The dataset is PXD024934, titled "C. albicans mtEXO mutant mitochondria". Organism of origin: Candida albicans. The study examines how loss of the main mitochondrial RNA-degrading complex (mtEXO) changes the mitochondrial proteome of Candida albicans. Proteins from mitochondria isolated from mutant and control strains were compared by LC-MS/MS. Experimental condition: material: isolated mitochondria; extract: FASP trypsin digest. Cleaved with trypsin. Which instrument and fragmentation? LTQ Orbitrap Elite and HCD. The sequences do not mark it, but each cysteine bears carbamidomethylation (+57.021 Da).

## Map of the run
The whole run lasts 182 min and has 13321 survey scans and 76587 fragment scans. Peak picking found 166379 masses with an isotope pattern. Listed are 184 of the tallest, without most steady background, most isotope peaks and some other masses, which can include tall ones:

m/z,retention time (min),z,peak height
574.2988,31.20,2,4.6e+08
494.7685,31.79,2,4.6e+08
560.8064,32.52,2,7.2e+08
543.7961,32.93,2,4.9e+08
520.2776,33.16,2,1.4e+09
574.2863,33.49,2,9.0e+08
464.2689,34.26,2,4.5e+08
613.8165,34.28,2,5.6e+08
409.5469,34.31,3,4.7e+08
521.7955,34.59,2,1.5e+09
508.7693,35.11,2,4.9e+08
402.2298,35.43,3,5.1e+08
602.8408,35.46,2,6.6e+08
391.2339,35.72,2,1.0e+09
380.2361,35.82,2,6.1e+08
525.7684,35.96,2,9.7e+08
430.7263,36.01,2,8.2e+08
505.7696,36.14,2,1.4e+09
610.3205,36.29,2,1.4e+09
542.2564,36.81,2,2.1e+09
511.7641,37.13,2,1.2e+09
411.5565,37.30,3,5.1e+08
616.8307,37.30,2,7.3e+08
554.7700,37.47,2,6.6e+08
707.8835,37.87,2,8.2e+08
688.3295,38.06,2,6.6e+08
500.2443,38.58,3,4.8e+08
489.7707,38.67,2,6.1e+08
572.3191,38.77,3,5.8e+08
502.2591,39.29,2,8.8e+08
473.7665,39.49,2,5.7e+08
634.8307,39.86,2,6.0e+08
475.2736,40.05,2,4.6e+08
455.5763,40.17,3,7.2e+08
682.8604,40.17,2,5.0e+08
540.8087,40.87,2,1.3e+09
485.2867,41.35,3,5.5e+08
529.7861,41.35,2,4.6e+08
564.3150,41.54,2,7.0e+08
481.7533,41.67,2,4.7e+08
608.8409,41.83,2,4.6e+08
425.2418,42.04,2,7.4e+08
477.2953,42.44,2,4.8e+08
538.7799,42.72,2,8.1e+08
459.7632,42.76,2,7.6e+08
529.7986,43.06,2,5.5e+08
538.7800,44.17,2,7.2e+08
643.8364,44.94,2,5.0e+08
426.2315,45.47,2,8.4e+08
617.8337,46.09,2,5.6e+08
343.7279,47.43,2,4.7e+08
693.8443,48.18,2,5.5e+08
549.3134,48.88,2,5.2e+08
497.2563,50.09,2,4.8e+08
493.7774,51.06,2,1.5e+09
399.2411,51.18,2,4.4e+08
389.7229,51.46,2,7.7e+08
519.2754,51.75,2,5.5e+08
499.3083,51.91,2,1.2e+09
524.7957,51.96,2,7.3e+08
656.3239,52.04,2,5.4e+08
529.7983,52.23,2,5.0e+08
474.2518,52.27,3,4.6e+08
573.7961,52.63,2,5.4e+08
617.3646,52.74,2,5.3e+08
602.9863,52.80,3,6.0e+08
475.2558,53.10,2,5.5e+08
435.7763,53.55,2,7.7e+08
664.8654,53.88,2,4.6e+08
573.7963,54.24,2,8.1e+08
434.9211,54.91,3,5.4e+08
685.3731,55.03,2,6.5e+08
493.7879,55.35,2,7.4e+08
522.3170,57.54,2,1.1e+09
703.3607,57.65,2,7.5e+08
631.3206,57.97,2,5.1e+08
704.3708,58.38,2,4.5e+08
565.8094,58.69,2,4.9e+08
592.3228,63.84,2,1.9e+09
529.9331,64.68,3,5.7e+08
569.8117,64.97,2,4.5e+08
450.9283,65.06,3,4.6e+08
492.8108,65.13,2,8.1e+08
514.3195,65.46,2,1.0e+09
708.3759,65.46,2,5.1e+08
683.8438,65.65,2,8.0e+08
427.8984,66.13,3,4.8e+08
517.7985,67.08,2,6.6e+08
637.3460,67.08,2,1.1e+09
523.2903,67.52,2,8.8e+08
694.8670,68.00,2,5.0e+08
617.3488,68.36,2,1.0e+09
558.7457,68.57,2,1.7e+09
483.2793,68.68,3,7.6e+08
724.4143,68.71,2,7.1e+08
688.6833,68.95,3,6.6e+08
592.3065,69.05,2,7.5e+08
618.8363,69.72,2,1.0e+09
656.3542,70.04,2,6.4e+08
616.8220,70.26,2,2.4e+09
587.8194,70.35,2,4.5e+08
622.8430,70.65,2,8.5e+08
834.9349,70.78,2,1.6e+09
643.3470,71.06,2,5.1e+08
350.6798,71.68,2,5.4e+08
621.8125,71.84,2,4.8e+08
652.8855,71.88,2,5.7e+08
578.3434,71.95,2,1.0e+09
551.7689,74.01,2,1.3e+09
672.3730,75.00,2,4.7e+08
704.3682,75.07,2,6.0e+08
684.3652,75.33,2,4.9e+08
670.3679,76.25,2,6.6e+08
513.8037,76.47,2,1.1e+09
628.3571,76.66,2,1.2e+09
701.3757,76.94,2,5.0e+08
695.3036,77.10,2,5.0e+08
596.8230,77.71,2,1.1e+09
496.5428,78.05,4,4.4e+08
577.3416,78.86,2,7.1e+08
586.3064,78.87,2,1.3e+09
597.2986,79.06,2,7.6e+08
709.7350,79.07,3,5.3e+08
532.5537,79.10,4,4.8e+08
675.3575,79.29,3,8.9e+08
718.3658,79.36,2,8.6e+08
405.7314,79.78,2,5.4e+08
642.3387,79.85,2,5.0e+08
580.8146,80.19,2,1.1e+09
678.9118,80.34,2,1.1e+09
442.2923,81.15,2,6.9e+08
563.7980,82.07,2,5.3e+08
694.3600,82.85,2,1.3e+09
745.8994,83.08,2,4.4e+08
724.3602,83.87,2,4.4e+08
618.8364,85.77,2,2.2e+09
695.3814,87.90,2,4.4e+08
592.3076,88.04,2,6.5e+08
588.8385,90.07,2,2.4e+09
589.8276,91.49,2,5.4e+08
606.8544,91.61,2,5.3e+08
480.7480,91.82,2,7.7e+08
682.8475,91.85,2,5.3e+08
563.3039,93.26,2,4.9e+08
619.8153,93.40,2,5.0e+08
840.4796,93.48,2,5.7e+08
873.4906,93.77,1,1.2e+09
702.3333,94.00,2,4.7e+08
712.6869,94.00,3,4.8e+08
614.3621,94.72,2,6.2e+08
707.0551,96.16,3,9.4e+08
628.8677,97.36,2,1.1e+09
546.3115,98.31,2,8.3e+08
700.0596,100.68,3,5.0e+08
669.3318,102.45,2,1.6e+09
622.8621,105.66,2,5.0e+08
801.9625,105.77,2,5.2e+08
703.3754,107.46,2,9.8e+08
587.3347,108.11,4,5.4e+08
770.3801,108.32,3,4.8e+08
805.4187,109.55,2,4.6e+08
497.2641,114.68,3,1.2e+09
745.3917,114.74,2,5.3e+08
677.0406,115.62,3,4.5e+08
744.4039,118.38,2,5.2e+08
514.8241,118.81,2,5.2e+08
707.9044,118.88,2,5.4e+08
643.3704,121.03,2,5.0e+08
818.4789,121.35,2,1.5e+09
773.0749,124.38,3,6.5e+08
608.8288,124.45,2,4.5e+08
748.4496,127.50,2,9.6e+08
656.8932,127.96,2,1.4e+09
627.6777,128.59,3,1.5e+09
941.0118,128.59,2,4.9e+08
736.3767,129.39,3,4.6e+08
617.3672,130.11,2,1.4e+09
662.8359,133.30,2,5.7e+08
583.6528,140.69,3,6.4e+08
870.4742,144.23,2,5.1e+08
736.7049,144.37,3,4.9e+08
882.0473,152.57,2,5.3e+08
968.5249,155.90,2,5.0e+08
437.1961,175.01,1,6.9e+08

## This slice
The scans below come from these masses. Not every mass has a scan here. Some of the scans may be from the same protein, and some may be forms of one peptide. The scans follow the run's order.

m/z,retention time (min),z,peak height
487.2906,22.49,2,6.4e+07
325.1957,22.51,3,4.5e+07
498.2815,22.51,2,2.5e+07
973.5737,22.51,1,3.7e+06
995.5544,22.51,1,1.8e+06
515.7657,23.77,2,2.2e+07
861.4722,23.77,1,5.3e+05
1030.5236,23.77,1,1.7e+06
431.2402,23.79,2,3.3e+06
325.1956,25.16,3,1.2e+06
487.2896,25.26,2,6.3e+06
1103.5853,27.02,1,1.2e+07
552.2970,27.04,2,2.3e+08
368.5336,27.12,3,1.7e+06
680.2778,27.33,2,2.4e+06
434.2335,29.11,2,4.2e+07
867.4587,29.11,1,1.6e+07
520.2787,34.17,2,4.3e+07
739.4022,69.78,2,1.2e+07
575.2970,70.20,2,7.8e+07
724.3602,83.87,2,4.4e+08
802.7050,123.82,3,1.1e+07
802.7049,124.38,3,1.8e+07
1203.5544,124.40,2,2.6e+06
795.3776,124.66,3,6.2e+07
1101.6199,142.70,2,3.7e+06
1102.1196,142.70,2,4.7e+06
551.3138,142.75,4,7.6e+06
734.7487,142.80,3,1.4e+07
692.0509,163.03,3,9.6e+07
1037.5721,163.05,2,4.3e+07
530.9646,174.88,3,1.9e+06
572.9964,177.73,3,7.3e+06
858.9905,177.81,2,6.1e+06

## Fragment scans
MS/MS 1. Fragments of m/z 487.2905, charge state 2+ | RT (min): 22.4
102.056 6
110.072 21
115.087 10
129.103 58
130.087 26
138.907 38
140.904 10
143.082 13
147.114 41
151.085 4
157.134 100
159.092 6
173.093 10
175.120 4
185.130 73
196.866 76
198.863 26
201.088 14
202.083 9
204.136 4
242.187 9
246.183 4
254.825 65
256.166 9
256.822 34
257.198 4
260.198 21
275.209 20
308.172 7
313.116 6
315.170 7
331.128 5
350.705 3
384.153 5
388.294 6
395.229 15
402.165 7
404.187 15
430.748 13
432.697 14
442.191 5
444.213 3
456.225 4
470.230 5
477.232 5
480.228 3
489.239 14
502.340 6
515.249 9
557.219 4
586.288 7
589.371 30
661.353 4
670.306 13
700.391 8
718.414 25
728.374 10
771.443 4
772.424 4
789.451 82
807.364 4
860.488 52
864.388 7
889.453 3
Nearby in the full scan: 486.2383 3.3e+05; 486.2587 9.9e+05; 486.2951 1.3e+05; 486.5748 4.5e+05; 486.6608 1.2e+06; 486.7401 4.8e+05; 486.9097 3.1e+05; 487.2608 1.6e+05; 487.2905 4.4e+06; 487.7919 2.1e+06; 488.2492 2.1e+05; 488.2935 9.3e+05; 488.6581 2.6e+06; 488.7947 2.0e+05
Explained peaks:
y1 +K 147.114
y2 +K 275.209
y3 +L 388.294
y4 +N 502.340
y5 +S 589.371
y6 +E 718.414
y7 +A 789.451
y7(2+) 395.229
y8 +A 860.488
y8(2+) 430.748
b2 +LA 185.130
b3 +A 256.166
b6 +ESN 586.288
y1-18 129.103
y1-17 130.087
y2-18 257.198
y6-18(2+) 350.705
y7-18 771.443
y7-17 772.424
a2 157.134
AA-28 internal 115.087
AA internal 143.082
AE-28 internal 173.093
AE internal 201.088
SN internal 202.083
LK internal 242.187
ESN-18 internal 313.116
SNL internal 315.170
ESN internal 331.128
AESN internal 402.165
ESNL internal 444.213
E immonium 102.056
Candidate: LAAESNLKK
Match confidence: 0.99
Not ruled out: nothing close
Source protein: Aldehyde dehydrogenase (NAD(P)(+)) (ALD5, A0A1D8PGT5)

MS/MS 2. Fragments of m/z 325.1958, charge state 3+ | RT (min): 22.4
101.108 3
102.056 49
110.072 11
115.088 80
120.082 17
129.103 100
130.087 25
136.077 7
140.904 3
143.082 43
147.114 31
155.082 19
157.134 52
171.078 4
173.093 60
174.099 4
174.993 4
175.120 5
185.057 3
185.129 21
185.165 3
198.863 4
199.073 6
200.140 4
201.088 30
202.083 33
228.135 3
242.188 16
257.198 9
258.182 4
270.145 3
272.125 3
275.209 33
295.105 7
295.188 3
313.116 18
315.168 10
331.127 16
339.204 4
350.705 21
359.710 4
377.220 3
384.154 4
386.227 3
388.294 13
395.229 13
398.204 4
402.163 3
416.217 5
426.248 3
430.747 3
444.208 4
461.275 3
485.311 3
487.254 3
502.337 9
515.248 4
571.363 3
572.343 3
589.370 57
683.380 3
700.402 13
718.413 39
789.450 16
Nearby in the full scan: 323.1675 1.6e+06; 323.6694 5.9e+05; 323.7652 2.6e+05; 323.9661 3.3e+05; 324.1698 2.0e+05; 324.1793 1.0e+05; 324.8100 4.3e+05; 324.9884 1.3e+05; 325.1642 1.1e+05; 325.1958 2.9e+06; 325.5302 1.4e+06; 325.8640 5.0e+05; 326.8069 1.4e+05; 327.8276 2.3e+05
Same neutral mass as scan 1, at another charge and at about the same time. Recurring here: scan 1's y2, y3, y4, y5, y6, y7, y7(2+) and y8(2+).
Explained peaks:
y1 +K 147.114
y2 +K 275.209
y3 +L 388.294
y4 +N 502.337
y5 +S 589.370
y5(2+) 295.188
y6 +E 718.413
y6(2+) 359.710
y7 +A 789.450
y7(2+) 395.229
y8(2+) +A 430.747
b2 +LA 185.129
y1-18 129.103
y1-17 130.087
y2-18 257.198
y2-17 258.182
y4-17 485.311
y5-18 571.363
y5-17 572.343
y6-18 700.402
y6-18(2+) 350.705
y7-18(2+) 386.227
a2 157.134
AAE internal 272.125
ESN-18 internal 313.116
SNL internal 315.168
ESN internal 331.127
AESN internal 402.163
ESNL internal 444.208
K immonium 101.108
E immonium 102.056
Candidate: LAAESNLKK
Match confidence: 0.99
Not ruled out: nothing close
Source protein: Aldehyde dehydrogenase (NAD(P)(+)) (ALD5, A0A1D8PGT5)

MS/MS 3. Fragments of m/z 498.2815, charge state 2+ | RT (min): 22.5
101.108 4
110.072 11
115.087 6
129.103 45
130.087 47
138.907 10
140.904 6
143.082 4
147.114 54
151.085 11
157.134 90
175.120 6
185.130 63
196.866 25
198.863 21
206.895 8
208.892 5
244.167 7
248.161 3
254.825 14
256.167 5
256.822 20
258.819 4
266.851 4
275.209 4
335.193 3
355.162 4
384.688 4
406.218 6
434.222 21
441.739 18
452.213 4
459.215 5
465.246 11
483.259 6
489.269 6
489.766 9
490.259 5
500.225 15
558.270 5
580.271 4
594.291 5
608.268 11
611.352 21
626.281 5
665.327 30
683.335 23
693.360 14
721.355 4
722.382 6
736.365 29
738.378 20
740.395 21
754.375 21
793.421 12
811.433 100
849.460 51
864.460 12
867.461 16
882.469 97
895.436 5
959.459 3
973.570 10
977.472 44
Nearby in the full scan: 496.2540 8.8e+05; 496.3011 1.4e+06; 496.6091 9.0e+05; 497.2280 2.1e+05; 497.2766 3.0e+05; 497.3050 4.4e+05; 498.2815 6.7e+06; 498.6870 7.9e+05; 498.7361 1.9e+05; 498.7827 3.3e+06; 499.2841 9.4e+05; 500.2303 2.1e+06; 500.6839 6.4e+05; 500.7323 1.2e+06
Against scan 1, the neutral mass is about 21.98 Da heavier. The peaks in common include scan 1's b2, b3, y1 and y2. Shifted by that mass, divided by the ion's charge: scan 1's b6 to 608.268, y6 to 740.395, y7 to 811.433, y7(2+) to 406.218, y8 to 882.469.
Explained peaks:
y1 +K 147.114
y2 +K 275.209
y6 740.395
y7 +A 811.433
y7(2+) 406.218
y8 +A 882.469
y8(2+) 441.739
b2 +LA 185.130
b3 +A 256.167
b6 +E[+21.9819]SN 608.268
b7 +L 721.355
y1-18 129.103
y1-17 130.087
y6-18 722.382
y7-18 793.421
y8-18 864.460
a2 157.134
a6 580.271
a7 693.360
prec-17(2+) 489.766
AA-28 internal 115.087
AA internal 143.082
K immonium 101.108
Candidate: LAAESNLKK + a sodium ion in place of a proton (+21.982 Da) (site open)
Match confidence: 0.90
Not ruled out: nothing close
Source protein: Aldehyde dehydrogenase (NAD(P)(+)) (ALD5, A0A1D8PGT5)

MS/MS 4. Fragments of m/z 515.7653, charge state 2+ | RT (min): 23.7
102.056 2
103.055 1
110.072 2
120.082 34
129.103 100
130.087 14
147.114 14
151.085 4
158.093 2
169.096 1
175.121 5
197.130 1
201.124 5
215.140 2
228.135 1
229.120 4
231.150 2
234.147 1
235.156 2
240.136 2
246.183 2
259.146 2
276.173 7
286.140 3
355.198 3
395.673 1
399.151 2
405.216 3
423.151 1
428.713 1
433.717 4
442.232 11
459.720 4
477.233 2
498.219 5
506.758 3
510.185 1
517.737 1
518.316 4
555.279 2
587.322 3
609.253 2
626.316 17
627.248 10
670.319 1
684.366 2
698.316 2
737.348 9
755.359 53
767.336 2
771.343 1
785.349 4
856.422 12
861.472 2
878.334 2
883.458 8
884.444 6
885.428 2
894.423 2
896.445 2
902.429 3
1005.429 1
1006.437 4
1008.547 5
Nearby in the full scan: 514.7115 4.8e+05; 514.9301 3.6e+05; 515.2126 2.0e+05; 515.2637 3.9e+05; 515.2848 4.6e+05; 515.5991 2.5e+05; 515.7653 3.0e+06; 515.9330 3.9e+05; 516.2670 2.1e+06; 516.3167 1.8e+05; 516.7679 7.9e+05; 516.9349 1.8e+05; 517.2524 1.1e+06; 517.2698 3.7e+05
Explained peaks:
y1 +K 147.114
y2 +V 246.183
y5 +AE[+21.9819]S 555.279
y6 +A 626.316
y7 +E 755.359
y8 +K 883.458
y8(2+) 442.232
b2 +FK 276.173
b3 +E 405.216
b6 +AAE[+21.9819] 698.316
b7 +S 785.349
y1-18 129.103
y1-17 130.087
y7-18 737.348
y8-17(2+) 433.717
b2-17 259.146
b7-18 767.336
a6 670.319
prec-18(2+) 506.758
EAAE[+21.9819] internal 423.151
E immonium 102.056
F immonium 120.082
Candidate: FKEAAESVK and a sodium ion in place of a proton (+21.982 Da), position not fixed by the fragments
Match confidence: 0.90
Not ruled out: nothing close
Source protein: Aldehyde dehydrogenase (NAD(P)(+)) (ALD5, A0A1D8PGT5)

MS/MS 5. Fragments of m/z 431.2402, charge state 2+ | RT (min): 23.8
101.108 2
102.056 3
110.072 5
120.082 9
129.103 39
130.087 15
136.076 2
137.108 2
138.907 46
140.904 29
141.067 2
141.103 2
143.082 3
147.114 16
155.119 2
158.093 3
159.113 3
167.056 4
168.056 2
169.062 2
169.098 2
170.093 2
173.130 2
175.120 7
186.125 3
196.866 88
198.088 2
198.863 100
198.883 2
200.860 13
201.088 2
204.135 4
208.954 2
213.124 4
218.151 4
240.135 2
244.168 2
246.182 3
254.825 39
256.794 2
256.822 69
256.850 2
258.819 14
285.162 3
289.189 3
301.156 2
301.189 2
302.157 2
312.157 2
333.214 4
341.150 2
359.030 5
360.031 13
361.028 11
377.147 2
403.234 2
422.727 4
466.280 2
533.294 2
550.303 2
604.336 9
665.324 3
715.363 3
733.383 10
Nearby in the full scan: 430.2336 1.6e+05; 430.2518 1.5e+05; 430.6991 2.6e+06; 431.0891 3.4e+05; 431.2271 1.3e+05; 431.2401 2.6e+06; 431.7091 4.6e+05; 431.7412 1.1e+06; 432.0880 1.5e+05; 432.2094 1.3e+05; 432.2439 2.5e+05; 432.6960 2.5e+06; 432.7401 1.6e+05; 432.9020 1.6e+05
Explained peaks:
y1 +K 147.114
y2 +V 246.182
y3 +S 333.214
y5 +AE 533.294
y6 +A 604.336
y7 +E 733.383
b7 715.363
y1-18 129.103
y1-17 130.087
b2-18 240.135
b3-17 312.157
a1 101.108
a3 301.189
prec-17(2+) 422.727
E immonium 102.056
Candidate: KEAAESVK
Match confidence: 0.90
Not ruled out: nothing close
Source protein: Aldehyde dehydrogenase (NAD(P)(+)) (ALD5, A0A1D8PGT5)

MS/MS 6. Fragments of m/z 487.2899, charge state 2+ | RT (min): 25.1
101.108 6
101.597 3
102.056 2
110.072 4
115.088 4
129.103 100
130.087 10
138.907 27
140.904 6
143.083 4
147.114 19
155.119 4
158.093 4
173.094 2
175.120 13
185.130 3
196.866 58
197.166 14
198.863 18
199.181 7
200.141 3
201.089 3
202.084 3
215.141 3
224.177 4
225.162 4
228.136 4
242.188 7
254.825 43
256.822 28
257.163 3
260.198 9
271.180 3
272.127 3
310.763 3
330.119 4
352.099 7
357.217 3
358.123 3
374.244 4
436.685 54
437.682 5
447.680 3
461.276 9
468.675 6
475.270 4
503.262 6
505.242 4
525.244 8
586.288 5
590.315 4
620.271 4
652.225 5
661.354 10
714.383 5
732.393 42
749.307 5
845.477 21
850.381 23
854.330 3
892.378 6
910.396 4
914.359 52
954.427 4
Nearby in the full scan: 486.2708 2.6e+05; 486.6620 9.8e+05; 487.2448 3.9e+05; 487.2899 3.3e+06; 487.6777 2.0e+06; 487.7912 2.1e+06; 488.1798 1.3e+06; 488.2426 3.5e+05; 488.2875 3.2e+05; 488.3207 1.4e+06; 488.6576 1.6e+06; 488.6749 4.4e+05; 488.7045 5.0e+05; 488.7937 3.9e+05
Explained peaks:
y1 +K 147.114
y2 +L 260.198
y3 +N 374.244
y4 +S 461.276
y5 +E 590.315
y6 +A 661.354
y7 +A 732.393
y8 +L 845.477
b2 +KL 242.188
b7 714.383
y1-18 129.103
y1-17 130.087
y3-17 357.217
b2-18 224.177
b2-17 225.162
a1 101.108
AAE internal 272.127
E immonium 102.056
Candidate: KLAAESNLK
Match confidence: 0.99
Not ruled out: nothing close
Source protein: Aldehyde dehydrogenase (NAD(P)(+)) (ALD5, A0A1D8PGT5)

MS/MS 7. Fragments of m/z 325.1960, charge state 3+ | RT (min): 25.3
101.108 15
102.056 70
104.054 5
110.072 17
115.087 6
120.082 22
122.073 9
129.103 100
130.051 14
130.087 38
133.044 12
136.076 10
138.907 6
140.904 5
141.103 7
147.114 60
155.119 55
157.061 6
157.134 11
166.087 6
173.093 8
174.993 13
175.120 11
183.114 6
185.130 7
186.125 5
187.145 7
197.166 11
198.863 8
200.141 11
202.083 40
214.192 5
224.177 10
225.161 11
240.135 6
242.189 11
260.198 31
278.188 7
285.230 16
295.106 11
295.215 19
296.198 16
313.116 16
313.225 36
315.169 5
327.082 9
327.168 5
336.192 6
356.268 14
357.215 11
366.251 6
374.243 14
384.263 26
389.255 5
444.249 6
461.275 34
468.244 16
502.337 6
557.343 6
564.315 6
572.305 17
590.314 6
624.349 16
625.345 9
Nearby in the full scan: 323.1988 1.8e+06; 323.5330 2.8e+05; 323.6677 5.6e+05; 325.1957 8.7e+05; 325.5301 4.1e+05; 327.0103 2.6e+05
Same neutral mass as scan 6, in a different charge state and at about the same time. Recurring here: scan 6's b2, y1, y2, y3, y4 and y5.
Explained peaks:
y1 +K 147.114
y2 +L 260.198
y3 +N 374.243
y4 +S 461.275
y5 +E 590.314
b2 +KL 242.189
b3 +A 313.225
b4 +A 384.263
y1-18 129.103
y1-17 130.087
y3-17 357.215
y4-17 444.249
y5-18 572.305
b2-18 224.177
b2-17 225.161
b3-18 295.215
b3-17 296.198
b4-18 366.251
a1 101.108
a2 214.192
a3 285.230
a4 356.268
SNL internal 315.169
E immonium 102.056
Candidate: KLAAESNLK
Match confidence: 0.99
Not ruled out: nothing close
Source protein: Aldehyde dehydrogenase (NAD(P)(+)) (ALD5, A0A1D8PGT5)

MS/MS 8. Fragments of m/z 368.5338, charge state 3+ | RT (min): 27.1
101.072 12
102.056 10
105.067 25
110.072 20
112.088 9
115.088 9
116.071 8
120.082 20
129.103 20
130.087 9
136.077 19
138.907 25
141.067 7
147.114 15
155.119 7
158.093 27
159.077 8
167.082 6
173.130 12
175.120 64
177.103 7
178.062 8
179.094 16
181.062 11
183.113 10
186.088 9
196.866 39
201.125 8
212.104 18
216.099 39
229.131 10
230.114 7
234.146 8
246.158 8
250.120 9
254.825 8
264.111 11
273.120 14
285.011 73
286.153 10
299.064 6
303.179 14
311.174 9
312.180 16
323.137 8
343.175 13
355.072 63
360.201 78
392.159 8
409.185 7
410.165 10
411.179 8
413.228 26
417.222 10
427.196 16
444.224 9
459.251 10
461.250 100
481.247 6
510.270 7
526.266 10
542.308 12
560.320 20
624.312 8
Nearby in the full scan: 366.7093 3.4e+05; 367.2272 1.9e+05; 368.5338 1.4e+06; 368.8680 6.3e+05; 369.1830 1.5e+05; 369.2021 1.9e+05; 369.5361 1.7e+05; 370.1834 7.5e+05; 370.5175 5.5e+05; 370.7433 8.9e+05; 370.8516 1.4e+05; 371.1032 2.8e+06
Explained peaks:
y1 +R 175.120
y2 +A 246.158
y3 +G 303.179
y4 +G 360.201
y5 +T 461.250
y6 +V 560.320
b2 +SQ 216.099
b3 +G 273.120
y1-17 158.093
y2-17 229.131
y3-17 286.153
y4-17 343.175
y5-17 444.224
y6-18 542.308
b5-18 427.196
b6-18 526.266
GGA internal 186.088
GAT-18 internal 212.104
GAT internal 230.114
Q immonium 101.072
R-17 immonium 112.088
Candidate: SQGATVVTGGAR
Match confidence: 0.99
Not ruled out: nothing close
Source protein: Aldehyde dehydrogenase (NAD(P)(+)) (ALD5, A0A1D8PGT5)

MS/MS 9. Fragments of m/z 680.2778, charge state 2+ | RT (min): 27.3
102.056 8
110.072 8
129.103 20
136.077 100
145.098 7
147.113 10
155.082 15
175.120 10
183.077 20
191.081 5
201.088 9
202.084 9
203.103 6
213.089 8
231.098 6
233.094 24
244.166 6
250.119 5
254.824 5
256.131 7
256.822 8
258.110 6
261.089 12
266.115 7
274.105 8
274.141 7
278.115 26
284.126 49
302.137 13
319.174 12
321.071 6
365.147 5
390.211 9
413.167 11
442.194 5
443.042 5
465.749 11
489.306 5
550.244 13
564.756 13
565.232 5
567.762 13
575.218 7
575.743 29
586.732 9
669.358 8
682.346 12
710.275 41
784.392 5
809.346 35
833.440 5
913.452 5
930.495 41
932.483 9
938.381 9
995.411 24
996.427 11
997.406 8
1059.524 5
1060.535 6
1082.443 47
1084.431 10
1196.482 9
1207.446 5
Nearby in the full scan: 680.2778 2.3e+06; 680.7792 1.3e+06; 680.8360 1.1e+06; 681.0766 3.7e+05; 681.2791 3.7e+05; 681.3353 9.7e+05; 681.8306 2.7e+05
Explained peaks:
y1 +R 175.120
y3 +GS 319.174
y4 +A 390.211
y5 +C 550.244
y6 +C 710.275
y7 +V 809.346
y8 +E 938.381
y9 +G 995.411
y10 +S 1082.443
y11 +N 1196.482
b2 +YN 278.115
b3 +S 365.147
b2-17 261.089
a2 250.119
NS internal 202.084
SGE internal 274.105
CC internal 321.071
E immonium 102.056
Y immonium 136.077
Candidate: YNSGEVCCAGSR
Match confidence: 0.99
Not ruled out: nothing close
Source protein: Aldehyde dehydrogenase (NAD(P)(+)) (ALD5, A0A1D8PGT5)

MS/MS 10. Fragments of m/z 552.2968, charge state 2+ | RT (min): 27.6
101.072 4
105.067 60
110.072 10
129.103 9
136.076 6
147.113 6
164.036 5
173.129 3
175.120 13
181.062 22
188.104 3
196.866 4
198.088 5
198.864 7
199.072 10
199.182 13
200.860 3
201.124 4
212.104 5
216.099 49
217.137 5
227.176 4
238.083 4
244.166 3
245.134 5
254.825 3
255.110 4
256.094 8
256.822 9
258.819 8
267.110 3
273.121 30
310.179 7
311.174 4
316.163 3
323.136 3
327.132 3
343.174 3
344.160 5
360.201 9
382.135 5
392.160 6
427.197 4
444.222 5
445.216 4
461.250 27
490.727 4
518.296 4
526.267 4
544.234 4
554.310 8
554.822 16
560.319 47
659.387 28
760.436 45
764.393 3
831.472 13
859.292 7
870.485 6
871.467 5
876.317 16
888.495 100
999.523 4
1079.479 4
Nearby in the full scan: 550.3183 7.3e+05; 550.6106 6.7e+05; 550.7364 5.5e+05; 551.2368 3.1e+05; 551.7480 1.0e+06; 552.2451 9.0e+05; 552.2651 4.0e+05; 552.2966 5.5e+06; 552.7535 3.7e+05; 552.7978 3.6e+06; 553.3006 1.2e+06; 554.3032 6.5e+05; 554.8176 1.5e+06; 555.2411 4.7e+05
The same neutral mass as scan 8, at another charge. The peaks in common include scan 8's b2, b3, y1, y4, y5 and y6.
Explained peaks:
y1 +R 175.120
y4 +GGA 360.201
y5 +T 461.250
y6 +V 560.319
y7 +V 659.387
y8 +T 760.436
y9 +A 831.472
y10 +G 888.495
b2 +SQ 216.099
b3 +G 273.121
b4 +A 344.160
y4-17 343.174
y5-17 444.222
y10-18 870.485
y10-17 871.467
y11-17 999.523
b2-18 198.088
b2-17 199.072
b3-18 255.110
b3-17 256.094
b4-17 327.132
b5-18 427.197
b6-18 526.267
a2 188.104
a4 316.163
TV-28 internal 173.129
TV internal 201.124
Q immonium 101.072
Candidate: SQGATVVTGGAR
Match confidence: 0.99
Not ruled out: nothing close
Source protein: Aldehyde dehydrogenase (NAD(P)(+)) (ALD5, A0A1D8PGT5)

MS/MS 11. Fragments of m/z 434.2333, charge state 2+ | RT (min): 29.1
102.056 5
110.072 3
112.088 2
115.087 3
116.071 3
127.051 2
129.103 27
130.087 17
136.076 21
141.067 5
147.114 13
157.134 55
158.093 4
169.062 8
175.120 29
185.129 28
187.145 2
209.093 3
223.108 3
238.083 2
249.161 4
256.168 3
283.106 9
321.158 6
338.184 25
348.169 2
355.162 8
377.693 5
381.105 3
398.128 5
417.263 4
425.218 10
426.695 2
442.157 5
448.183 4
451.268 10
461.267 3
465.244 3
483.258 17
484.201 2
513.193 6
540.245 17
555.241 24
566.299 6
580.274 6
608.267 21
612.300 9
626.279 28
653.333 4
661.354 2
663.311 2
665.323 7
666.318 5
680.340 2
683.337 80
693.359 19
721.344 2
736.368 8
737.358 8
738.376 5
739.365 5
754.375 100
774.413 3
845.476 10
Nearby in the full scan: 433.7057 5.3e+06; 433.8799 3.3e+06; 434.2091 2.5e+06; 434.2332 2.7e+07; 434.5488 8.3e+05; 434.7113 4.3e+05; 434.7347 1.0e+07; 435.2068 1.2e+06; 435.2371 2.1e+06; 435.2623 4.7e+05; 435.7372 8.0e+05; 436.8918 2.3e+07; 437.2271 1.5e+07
Against scan 3, the neutral mass is about 128.10 Da lighter. Shared peaks include scan 3's b2, b3, b6, b7 and y1. Moved by the same mass, divided by the ion's charge: that scan's y6 to 612.300 (y5 here), y7 to 683.337 (y6 here), y8 to 754.375 (y7 here), y8(2+) to 377.693 (y7(2+) here).
Explained peaks:
y1 +K 147.114
y5 612.300
y6 +A 683.337
y7 +A 754.375
y7(2+) 377.693
b2 +LA 185.129
b3 +A 256.168
b6 +E[+21.9819]SN 608.267
b7 +L 721.344
y1-18 129.103
y1-17 130.087
y6-18 665.323
y6-17 666.318
y7-18 736.368
a2 157.134
a6 580.274
a7 693.359
Candidate: LAAESNLK, carrying a sodium ion in place of a proton (+21.982 Da) at an undetermined site
Match confidence: 0.90
Not ruled out: nothing close
Source protein: Aldehyde dehydrogenase (NAD(P)(+)) (ALD5, A0A1D8PGT5)

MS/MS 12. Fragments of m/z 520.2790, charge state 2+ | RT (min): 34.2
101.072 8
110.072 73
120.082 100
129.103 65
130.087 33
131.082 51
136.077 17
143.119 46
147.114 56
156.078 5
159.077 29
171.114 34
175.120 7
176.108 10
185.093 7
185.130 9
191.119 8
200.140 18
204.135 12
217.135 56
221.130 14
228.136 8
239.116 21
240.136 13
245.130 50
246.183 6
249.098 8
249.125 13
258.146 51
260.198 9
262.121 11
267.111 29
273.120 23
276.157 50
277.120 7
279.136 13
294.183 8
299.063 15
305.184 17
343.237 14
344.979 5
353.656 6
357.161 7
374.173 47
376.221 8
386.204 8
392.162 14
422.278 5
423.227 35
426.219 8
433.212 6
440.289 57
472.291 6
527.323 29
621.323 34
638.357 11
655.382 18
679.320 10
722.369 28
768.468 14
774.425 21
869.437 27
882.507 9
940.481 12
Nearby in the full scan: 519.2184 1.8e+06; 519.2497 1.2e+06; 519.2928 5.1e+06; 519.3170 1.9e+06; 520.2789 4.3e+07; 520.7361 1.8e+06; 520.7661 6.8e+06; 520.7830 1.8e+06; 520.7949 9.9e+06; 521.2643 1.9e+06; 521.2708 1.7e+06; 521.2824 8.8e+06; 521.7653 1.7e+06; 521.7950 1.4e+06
Explained peaks:
y1 +K 147.114
y2 +G 204.135
y3 +T 305.184
y4 +A 376.221
y7 +GST 621.323
y8 +T 722.369
y9 +F 869.437
y10 +A 940.481
b2 +VA 171.114
y1-18 129.103
y1-17 130.087
y9-18(2+) 426.219
a2 143.119
F immonium 120.082
Candidate: VAFTGSTATGK
Match confidence: 0.99
Not ruled out: nothing close
Source protein: Aldehyde dehydrogenase (NAD(P)(+)) (ALD5, A0A1D8PGT5)

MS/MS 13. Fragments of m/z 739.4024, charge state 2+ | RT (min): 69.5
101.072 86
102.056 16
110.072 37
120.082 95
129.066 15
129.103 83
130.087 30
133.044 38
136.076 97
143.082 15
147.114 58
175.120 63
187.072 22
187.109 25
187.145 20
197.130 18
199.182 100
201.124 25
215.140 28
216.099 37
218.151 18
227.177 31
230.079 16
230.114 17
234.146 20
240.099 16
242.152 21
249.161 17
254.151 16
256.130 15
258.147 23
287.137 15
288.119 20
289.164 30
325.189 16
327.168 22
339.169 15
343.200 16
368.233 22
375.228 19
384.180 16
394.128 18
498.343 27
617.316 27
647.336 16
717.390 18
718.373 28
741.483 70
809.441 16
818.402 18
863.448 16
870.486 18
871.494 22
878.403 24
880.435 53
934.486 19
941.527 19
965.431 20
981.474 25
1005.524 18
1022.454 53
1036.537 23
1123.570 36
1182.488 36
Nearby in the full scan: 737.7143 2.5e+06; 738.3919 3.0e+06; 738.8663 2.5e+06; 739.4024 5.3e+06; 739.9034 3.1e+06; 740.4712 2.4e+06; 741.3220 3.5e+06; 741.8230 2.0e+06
Explained peaks:
y1 +K 147.114
y3 +VE 375.228
y9 1036.537
y10 +S 1123.570
b2 +LI 227.177
y1-18 129.103
y1-17 130.087
y2-18 258.147
y11-18(2+) 617.316
a2 199.182
Q immonium 101.072
E immonium 102.056
Y immonium 136.076
Candidate: LIQSGVYDQVVEK
Match confidence: 0.99
Not ruled out: nothing close
Source protein: Aldehyde dehydrogenase (NAD(P)(+)) (ALD5, A0A1D8PGT5)

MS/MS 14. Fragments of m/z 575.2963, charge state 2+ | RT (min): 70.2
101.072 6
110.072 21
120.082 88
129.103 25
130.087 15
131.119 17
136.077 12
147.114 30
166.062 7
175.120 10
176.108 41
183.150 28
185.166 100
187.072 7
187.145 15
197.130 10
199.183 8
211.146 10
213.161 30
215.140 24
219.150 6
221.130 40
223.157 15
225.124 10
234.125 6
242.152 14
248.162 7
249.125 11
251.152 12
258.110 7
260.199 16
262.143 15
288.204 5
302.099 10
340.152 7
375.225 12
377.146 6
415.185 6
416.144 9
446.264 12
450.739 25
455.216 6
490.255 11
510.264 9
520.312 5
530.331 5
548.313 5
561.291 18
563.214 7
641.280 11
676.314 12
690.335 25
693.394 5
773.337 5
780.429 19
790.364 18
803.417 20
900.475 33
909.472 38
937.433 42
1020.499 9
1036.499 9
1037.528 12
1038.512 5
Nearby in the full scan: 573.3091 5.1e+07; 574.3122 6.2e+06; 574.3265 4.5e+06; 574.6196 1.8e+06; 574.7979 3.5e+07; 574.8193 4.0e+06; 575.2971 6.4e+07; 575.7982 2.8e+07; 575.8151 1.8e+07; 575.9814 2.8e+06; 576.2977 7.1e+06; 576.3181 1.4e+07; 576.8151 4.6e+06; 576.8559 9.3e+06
Explained peaks:
y1 +K 147.114
y2 +D 262.143
y3 +L 375.225
y4 +D 490.255
y5 +A 561.291
y6 +D 676.314
y7 +N 790.364
y8 +F 937.433
y9 +V 1036.499
b2 +IV 213.161
y1-18 129.103
y1-17 130.087
y7-17 773.337
a2 185.166
DAD internal 302.099
FND internal 377.146
DADL internal 415.185
NDAD internal 416.144
F immonium 120.082
Candidate: IVFNDADLDK
Match confidence: 0.99
Not ruled out: nothing close
Source protein: Aldehyde dehydrogenase (NAD(P)(+)) (ALD5, A0A1D8PGT5)

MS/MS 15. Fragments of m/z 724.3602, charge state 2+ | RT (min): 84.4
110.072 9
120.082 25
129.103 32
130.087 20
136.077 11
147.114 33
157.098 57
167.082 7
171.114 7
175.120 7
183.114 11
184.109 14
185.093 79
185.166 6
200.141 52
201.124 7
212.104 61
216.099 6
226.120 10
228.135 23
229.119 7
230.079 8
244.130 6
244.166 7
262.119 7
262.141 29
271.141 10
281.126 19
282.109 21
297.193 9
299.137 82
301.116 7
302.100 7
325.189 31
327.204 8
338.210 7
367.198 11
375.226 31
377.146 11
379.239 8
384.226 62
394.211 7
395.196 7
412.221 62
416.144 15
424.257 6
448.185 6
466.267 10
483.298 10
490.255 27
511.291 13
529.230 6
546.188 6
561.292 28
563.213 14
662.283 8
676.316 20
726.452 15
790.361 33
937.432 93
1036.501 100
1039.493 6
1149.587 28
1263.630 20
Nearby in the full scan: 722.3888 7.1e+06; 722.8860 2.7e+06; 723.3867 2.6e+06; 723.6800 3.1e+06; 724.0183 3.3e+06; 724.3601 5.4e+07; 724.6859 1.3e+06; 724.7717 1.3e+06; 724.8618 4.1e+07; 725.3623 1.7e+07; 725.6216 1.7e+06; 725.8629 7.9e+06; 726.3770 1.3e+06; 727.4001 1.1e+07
Relative to scan 14, the neutral mass is about 298.13 Da heavier. Recurring here: that scan's y2, y3, y4, y5, y6, y7, y8 and y9. Shifted by that mass: scan 14's b2 to 511.291 (b5 here).
Explained peaks:
y1 +K 147.114
y2 +D 262.141
y3 +L 375.226
y4 +D 490.255
y5 +A 561.292
y6 +D 676.316
y7 +N 790.361
y8 +F 937.432
y9 +V 1036.501
y10 +I 1149.587
y11 +N 1263.630
b2 +SP 185.093
b3 +N 299.137
b4 +I 412.221
b5 +V 511.291
y1-18 129.103
y1-17 130.087
y2-18 244.130
b2-18 167.082
b3-18 281.126
b3-17 282.109
b4-18 394.211
b4-17 395.196
a2 157.098
a3 271.141
a4 384.226
a5 483.298
PN-28 internal 184.109
NI-28 internal 200.141
DL-28 internal 201.124
PN internal 212.104
NI internal 228.135
DL internal 229.119
ND internal 230.079
FN internal 262.119
NDA internal 301.116
DAD internal 302.100
PNI internal 325.189
NIV internal 327.204
FND internal 377.146
NDAD internal 416.144
PNIV internal 424.257
FNDA internal 448.185
F immonium 120.082
Candidate: SPNIVFNDADLDK
Match confidence: 0.99
Not ruled out: nothing close
Source protein: Aldehyde dehydrogenase (NAD(P)(+)) (ALD5, A0A1D8PGT5)

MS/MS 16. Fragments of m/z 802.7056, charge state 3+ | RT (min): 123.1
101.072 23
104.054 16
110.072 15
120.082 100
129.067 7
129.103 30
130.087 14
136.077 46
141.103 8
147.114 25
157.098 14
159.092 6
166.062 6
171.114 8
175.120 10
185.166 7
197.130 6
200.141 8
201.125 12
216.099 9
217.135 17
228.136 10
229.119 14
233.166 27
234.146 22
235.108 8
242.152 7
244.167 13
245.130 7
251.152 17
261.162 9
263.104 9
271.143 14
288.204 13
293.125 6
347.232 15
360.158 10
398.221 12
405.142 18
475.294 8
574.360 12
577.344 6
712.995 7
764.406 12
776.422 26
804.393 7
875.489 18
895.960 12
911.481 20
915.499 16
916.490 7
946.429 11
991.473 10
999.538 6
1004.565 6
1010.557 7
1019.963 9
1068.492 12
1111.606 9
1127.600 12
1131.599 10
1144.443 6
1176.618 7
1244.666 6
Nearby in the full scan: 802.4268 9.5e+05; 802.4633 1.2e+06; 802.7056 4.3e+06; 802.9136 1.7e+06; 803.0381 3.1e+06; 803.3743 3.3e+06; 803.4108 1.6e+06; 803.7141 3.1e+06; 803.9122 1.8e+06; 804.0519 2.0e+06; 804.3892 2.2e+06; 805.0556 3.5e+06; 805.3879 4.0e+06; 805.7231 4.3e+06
Explained peaks:
y1 +K 147.114
y2 +S 234.146
y3 +L 347.232
y4 +Q 475.294
y5 +V 574.360
y7 +SD 776.422
y8 +V 875.489
y11 +GAQ 1131.599
y17(2+) 946.429
y18(2+) +F 1019.963
y19(2+) +P 1068.492
b2 +VG 157.098
b3 +N 271.143
y1-17 130.087
y15-18(2+) 804.393
a2 129.103
GA internal 129.067
QV-28 internal 200.141
LS internal 201.125
PF-28 internal 217.135
QV internal 228.136
QL internal 242.152
PF internal 245.130
Q immonium 101.072
M immonium 104.054
F immonium 120.082
Candidate: VGNPFDEDTFMGAQVSDVQLSK, carrying a sodium ion in place of a proton (+21.982 Da) at an undetermined site
Match confidence: 0.90
Not ruled out: nothing close
Source protein: Aldehyde dehydrogenase (NAD(P)(+)) (ALD5, A0A1D8PGT5)

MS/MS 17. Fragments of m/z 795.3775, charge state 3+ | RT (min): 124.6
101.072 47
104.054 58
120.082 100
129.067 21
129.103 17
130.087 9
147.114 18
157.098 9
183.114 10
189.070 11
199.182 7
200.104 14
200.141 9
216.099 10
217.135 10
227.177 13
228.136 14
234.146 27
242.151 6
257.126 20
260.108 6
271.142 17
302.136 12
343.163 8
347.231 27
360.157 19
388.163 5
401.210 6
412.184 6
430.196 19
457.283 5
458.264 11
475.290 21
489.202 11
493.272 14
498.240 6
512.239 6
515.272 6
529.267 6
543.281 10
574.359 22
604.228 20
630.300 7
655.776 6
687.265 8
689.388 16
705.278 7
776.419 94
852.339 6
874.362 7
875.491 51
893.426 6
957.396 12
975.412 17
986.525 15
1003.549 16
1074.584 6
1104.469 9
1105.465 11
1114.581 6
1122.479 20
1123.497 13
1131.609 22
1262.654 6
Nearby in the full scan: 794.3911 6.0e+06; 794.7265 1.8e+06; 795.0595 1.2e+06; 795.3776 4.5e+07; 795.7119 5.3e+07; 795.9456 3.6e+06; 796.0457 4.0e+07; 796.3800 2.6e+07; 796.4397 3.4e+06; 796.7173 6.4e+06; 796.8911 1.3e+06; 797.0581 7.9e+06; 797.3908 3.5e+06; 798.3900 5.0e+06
Relative to scan 16, the neutral mass is about 21.98 Da lighter. The peaks in common include scan 16's y1, y2, y3, y4, y5, y7, y8 and y11.
Explained peaks:
y1 +K 147.114
y2 +S 234.146
y3 +L 347.231
y4 +Q 475.290
y5 +V 574.359
y6 +D 689.388
y7 +S 776.419
y8 +V 875.491
y9 +Q 1003.549
y10 +A 1074.584
y11 +G 1131.609
y12 +M 1262.654
b2 +VG 157.098
b3 +N 271.142
b8 874.362
b9 +T 975.412
b10 +F 1122.479
y1-17 130.087
y4-18 457.283
y4-17 458.264
y9-17 986.525
y9-18(2+) 493.272
y11-17 1114.581
b5-17 498.240
b9-18 957.396
b10-18 1104.469
a2 129.103
GA internal 129.067
MG internal 189.070
AQ internal 200.104
QV-28 internal 200.141
QV internal 228.136
QL internal 242.151
GAQ internal 257.126
MGA internal 260.108
VSD internal 302.136
DVQ internal 343.163
PFD internal 360.157
QVSD internal 430.196
PFDE internal 489.202
PFDED internal 604.228
PFDEDT internal 705.278
Q immonium 101.072
M immonium 104.054
F immonium 120.082
b10-18+i 1105.465
Candidate: VGNPFDEDTFMGAQVSDVQLSK
Match confidence: 0.99
Not ruled out: nothing close
Source protein: Aldehyde dehydrogenase (NAD(P)(+)) (ALD5, A0A1D8PGT5)

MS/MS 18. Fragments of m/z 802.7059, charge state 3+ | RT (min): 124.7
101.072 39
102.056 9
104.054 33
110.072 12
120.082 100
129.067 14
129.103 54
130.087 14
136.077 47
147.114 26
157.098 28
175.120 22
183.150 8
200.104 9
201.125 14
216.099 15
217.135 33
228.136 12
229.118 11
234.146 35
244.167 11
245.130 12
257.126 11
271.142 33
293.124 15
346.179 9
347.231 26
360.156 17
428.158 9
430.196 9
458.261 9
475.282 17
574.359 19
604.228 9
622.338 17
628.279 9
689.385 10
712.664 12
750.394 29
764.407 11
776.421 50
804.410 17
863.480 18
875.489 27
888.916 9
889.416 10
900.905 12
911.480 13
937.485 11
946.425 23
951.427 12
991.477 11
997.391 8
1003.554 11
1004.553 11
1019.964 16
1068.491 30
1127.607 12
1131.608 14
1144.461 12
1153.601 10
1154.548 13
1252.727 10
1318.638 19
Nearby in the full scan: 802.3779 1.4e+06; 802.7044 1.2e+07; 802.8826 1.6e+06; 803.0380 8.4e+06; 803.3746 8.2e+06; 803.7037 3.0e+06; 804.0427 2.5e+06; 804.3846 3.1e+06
Same precursor as scan 16, but 2 min later. A modification may sit on another residue here, which would move the fragments between the two sites. Recurring here: scan 16's y3, y5, y7, y8, y11, y17(2+), y18(2+) and y19(2+).
Explained peaks:
y1 +K 147.114
y2 +S 234.146
y3 +L 347.231
y5 +VQ 574.359
y6 +D 689.385
y7 +S 776.421
y8 +V 875.489
y9 +Q 1003.554
y11 +GA 1131.608
y16(2+) 888.916
y17(2+) +D 946.425
y18(2+) +F 1019.964
y19(2+) +P 1068.491
y19(3+) 712.664
b2 +VG 157.098
b3 +N 271.142
b9 997.391
b10 +F 1144.461
y1-17 130.087
y4-17 458.261
a2 129.103
GA internal 129.067
AQ internal 200.104
LS internal 201.125
PF-28 internal 217.135
QV internal 228.136
PF internal 245.130
GAQ internal 257.126
PFD internal 360.156
QVSD internal 430.196
Q immonium 101.072
E immonium 102.056
M immonium 104.054
F immonium 120.082
y16(2+)+i 889.416
y9+i 1004.553
Candidate: VGNPFDEDTFMGAQVSDVQLSK, carrying a sodium ion in place of a proton (+21.982 Da) at an undetermined site
Match confidence: 0.90
Not ruled out: nothing close
Source protein: Aldehyde dehydrogenase (NAD(P)(+)) (ALD5, A0A1D8PGT5)

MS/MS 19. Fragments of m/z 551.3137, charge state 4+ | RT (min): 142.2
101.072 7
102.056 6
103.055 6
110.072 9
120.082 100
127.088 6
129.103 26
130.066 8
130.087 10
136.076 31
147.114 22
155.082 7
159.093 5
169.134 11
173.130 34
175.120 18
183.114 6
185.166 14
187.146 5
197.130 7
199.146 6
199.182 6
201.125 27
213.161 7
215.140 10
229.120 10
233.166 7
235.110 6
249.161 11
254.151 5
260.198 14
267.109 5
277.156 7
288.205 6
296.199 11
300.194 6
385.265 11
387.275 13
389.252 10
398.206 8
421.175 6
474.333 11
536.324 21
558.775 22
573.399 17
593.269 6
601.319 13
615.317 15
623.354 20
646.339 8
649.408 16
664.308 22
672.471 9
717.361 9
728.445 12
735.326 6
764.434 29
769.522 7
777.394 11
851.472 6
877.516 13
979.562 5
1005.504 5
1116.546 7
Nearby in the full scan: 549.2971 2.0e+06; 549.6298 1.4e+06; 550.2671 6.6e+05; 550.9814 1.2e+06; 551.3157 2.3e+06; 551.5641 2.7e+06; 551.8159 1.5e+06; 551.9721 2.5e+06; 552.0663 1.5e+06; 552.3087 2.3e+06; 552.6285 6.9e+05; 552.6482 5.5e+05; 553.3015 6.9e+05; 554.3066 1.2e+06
Explained peaks:
y1 +K 147.114
y2 +I 260.198
y3(2+) +L 187.146
y4 +T 474.333
y5 +V 573.399
y6 +V 672.471
y7 +P 769.522
y7(2+) 385.265
b9 1116.546
b9(2+) 558.775
b10(2+) +I 615.317
b12(2+) +FG 717.361
y1-18 129.103
y1-17 130.087
GPV internal 254.151
PVV internal 296.199
VVT internal 300.194
E immonium 102.056
F immonium 120.082
Candidate: KDMDIVREEIFGPVVTLIK
Match confidence: 0.99
Not ruled out: nothing close
Source protein: Aldehyde dehydrogenase (NAD(P)(+)) (ALD5, A0A1D8PGT5)

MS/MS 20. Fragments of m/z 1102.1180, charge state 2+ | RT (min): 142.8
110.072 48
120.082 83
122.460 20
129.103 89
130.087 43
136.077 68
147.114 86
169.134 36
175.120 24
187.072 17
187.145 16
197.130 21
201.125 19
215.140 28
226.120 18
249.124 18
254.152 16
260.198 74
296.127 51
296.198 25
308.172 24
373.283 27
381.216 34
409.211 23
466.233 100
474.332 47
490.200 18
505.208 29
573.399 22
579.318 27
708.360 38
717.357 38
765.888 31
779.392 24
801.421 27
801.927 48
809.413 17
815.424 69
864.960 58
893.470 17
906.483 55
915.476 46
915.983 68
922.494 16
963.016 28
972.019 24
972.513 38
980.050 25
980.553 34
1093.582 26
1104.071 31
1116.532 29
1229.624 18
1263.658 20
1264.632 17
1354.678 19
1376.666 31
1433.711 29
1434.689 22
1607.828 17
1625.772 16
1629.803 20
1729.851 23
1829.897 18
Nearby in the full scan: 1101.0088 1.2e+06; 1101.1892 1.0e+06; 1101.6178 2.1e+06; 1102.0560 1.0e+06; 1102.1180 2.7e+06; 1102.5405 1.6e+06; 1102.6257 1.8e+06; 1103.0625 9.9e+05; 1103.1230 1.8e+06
Explained peaks:
y1 +K 147.114
y2 +I 260.198
y3 +L 373.283
y4 +T 474.332
y5 +V 573.399
y17(2+) 980.050
b4 490.200
b9 1116.532
b10 +I 1229.624
b11 +F 1376.666
b12 +G 1433.711
b12(2+) 717.357
b13(2+) +P 765.888
b14(2+) +V 815.424
b15(2+) +V 864.960
b16(2+) +T 915.476
b17(2+) +L 972.019
y1-18 129.103
y1-17 130.087
b2-18 226.120
b12-18(2+) 708.360
b16-18(2+) 906.483
b17-18(2+) 963.016
PV-28 internal 169.134
TL-28 internal 187.145
PV internal 197.130
VT internal 201.125
TL internal 215.140
GPV internal 254.152
PVV internal 296.198
F immonium 120.082
b16(2+)+i 915.983
b17(2+)+i 972.513
y17(2+)+i 980.553
Candidate: KDMDIVREEIFGPVVTLIK as its M+1 isotope
Match confidence: 0.99
Not ruled out: nothing close
Source protein: Aldehyde dehydrogenase (NAD(P)(+)) (ALD5, A0A1D8PGT5)

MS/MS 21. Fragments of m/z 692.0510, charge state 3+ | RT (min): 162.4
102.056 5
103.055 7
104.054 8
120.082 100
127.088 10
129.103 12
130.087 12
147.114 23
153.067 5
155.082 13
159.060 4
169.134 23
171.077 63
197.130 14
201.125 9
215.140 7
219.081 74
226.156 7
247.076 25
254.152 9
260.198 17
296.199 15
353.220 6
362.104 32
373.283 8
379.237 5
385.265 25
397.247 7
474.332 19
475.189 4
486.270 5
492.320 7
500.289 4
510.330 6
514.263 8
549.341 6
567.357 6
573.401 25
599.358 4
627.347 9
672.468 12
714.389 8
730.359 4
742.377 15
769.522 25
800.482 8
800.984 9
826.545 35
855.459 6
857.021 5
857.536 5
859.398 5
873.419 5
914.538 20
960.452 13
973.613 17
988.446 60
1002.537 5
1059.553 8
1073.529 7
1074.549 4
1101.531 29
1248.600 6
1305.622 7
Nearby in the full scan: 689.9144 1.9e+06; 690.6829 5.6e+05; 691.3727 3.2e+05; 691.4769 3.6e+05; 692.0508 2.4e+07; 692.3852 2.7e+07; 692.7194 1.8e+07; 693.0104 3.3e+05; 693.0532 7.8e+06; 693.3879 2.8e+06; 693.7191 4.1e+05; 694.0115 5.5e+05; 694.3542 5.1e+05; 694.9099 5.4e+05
Compared with scan 19, the neutral mass is about 128.09 Da lighter. Shared peaks include scan 19's y1, y2, y4, y5, y6, y7 and y7(2+). Moved by the same mass: scan 19's b9 to 988.446 (b8 here).
Explained peaks:
y1 +K 147.114
y2 +I 260.198
y3 +L 373.283
y4 +T 474.332
y5 +V 573.401
y6 +V 672.468
y7 +P 769.522
y7(2+) 385.265
y8 +G 826.545
y9 +F 973.613
y14(2+) 800.482
y15(2+) +I 857.021
y16(2+) +D 914.538
b2 +DM 247.076
b3 +D 362.104
b4 +I 475.189
b6 +VR 730.359
b7 +E 859.398
b8 +E 988.446
b9 +I 1101.531
b10 +F 1248.600
b11 +G 1305.622
y1-18 129.103
y1-17 130.087
b13-18(2+) 742.377
a2 219.081
a8 960.452
a9 1073.529
GP-28 internal 127.088
GP internal 155.082
PV-28 internal 169.134
PV internal 197.130
VT internal 201.125
TL internal 215.140
GPV internal 254.152
PVV internal 296.199
GPVV internal 353.220
PVVT internal 397.247
PVVTL internal 510.330
VREE internal 514.263
E immonium 102.056
M immonium 104.054
F immonium 120.082
y14(2+)+i 800.984
Candidate: DMDIVREEIFGPVVTLIK
Match confidence: 0.99
Not ruled out: nothing close
Source protein: Aldehyde dehydrogenase (NAD(P)(+)) (ALD5, A0A1D8PGT5)

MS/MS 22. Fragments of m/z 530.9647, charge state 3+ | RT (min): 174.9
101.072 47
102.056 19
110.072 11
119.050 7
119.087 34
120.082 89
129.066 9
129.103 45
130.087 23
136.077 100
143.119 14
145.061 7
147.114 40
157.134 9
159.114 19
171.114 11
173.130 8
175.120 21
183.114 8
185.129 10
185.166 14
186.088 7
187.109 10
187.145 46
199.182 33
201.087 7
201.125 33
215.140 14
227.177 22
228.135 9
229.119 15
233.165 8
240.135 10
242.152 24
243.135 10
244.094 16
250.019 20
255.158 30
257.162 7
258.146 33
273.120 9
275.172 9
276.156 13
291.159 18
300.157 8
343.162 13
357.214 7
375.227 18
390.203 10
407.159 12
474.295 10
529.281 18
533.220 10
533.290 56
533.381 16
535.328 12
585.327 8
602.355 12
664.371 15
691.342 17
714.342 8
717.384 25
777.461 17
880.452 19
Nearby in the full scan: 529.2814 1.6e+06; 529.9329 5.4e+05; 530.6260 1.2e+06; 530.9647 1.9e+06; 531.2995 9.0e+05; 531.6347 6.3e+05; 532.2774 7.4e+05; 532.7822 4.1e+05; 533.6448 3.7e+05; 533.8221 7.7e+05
Relative to scan 13, this peptide measures about 113.08 Da heavier. The peaks in common include scan 13's b2, y1 and y3.
Explained peaks:
y1 +K 147.114
y2 +E 276.156
y3 +V 375.227
y4 +V 474.295
y5 +Q 602.355
y6 +D 717.384
y7 +Y 880.452
b2 +LL 227.177
y1-18 129.103
y1-17 130.087
y2-18 258.146
y3-18 357.214
y5-17 585.327
a2 199.182
QSG internal 273.120
DQV internal 343.162
YDQ internal 407.159
Q immonium 101.072
E immonium 102.056
Y immonium 136.077
Candidate: LLIQSGVYDQVVEK
Match confidence: 0.99
Not ruled out: nothing close
Source protein: Aldehyde dehydrogenase (NAD(P)(+)) (ALD5, A0A1D8PGT5)

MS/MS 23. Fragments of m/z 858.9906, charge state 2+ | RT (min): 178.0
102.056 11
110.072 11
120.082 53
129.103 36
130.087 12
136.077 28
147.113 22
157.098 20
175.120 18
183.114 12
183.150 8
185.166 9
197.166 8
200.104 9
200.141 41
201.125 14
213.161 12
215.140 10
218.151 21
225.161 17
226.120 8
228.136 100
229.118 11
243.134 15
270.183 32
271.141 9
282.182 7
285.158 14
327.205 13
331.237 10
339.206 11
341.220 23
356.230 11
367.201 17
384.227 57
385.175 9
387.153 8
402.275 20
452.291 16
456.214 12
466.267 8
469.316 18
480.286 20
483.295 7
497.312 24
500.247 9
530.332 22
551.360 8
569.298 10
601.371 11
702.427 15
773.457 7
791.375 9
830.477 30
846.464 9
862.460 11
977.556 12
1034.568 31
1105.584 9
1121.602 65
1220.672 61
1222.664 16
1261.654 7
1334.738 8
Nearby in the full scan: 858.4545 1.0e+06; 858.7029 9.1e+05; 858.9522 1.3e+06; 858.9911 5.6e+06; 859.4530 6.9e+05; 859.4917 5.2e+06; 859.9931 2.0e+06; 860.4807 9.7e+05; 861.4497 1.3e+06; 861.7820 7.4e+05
Explained peaks:
y1 +K 147.113
y2 +A 218.151
y3 +I 331.237
y4 +A 402.275
y6 +GA 530.332
y7 +A 601.371
y9 +AT 773.457
y10 +G 830.477
y11 +F 977.556
y12 +G 1034.568
y13 +S 1121.602
y14 +V 1220.672
b2 +GV 157.098
b3 +I 270.183
b4 +N 384.227
b5 +I 497.312
y1-17 130.087
y2-18 200.141
y2-17 201.125
b4-17 367.201
b5-17 480.286
a2 129.103
a4 356.230
a5 469.316
VI-28 internal 185.166
AGA internal 200.104
VI internal 213.161
IN internal 228.136
AGAA internal 271.141
VIN internal 327.205
INI internal 341.220
F immonium 120.082
Candidate: GVINIVSGFGATAGAAIAK
Match confidence: 0.99
Not ruled out: nothing close
Source protein: Aldehyde dehydrogenase (NAD(P)(+)) (ALD5, A0A1D8PGT5)

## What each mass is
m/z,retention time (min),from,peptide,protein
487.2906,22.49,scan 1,LAAESNLKK,ALD5
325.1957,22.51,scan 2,LAAESNLKK,ALD5
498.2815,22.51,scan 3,"LAAESNLKK plus a sodium ion in place of a proton (+21.982 Da), site not determined",ALD5
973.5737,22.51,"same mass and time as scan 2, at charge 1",LAAESNLKK,ALD5
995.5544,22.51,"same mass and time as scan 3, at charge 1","LAAESNLKK, carrying a sodium ion in place of a proton (+21.982 Da) at an undetermined site",ALD5
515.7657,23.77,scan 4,FKEAAESVK with a sodium ion in place of a proton (+21.982 Da); the site is not settled,ALD5
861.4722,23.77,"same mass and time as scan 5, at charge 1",KEAAESVK,ALD5
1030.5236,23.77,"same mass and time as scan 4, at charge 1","FKEAAESVK, carrying a sodium ion in place of a proton (+21.982 Da) at an undetermined site",ALD5
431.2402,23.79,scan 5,KEAAESVK,ALD5
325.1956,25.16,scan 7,KLAAESNLK,ALD5
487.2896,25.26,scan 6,KLAAESNLK,ALD5
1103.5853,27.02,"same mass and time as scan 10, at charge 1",SQGATVVTGGAR,ALD5
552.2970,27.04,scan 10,SQGATVVTGGAR,ALD5
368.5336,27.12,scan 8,SQGATVVTGGAR,ALD5
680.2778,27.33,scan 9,YNSGEVCCAGSR,ALD5
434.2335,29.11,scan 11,"LAAESNLK plus a sodium ion in place of a proton (+21.982 Da), site not determined",ALD5
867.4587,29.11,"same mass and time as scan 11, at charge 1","LAAESNLK plus a sodium ion in place of a proton (+21.982 Da), site not determined",ALD5
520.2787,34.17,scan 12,VAFTGSTATGK,ALD5
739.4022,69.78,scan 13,LIQSGVYDQVVEK,ALD5
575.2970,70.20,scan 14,IVFNDADLDK,ALD5
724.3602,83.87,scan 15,SPNIVFNDADLDK,ALD5
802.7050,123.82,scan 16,"VGNPFDEDTFMGAQVSDVQLSK plus a sodium ion in place of a proton (+21.982 Da), site not determined",ALD5
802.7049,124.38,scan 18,"VGNPFDEDTFMGAQVSDVQLSK and a sodium ion in place of a proton (+21.982 Da), position not fixed by the fragments",ALD5
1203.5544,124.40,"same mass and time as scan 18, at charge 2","VGNPFDEDTFMGAQVSDVQLSK plus a sodium ion in place of a proton (+21.982 Da), site not determined",ALD5
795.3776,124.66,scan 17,VGNPFDEDTFMGAQVSDVQLSK,ALD5
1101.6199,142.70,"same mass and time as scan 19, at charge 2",KDMDIVREEIFGPVVTLIK,ALD5
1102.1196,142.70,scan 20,KDMDIVREEIFGPVVTLIK as its M+1 isotope,ALD5
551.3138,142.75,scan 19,KDMDIVREEIFGPVVTLIK,ALD5
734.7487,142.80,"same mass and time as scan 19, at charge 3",KDMDIVREEIFGPVVTLIK,ALD5
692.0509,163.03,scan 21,DMDIVREEIFGPVVTLIK,ALD5
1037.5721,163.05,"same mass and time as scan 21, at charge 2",DMDIVREEIFGPVVTLIK,ALD5
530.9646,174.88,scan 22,LLIQSGVYDQVVEK,ALD5
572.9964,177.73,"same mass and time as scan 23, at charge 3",GVINIVSGFGATAGAAIAK,ALD5
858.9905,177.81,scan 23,GVINIVSGFGATAGAAIAK,ALD5

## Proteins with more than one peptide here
- Scans 1, 2, 3, 4, 5, 6, 7, 8, 9, 10, 11, 12, 13, 14, 15, 16, 17, 18, 19, 20, 21, 22 and 23: 16 peptides of Aldehyde dehydrogenase (NAD(P)(+)) (ALD5, A0A1D8PGT5). These scans cover residues 216-234, 241-251, 255-264, 273-285, 296-352, 362-373 and 391-409 of its 499 residues.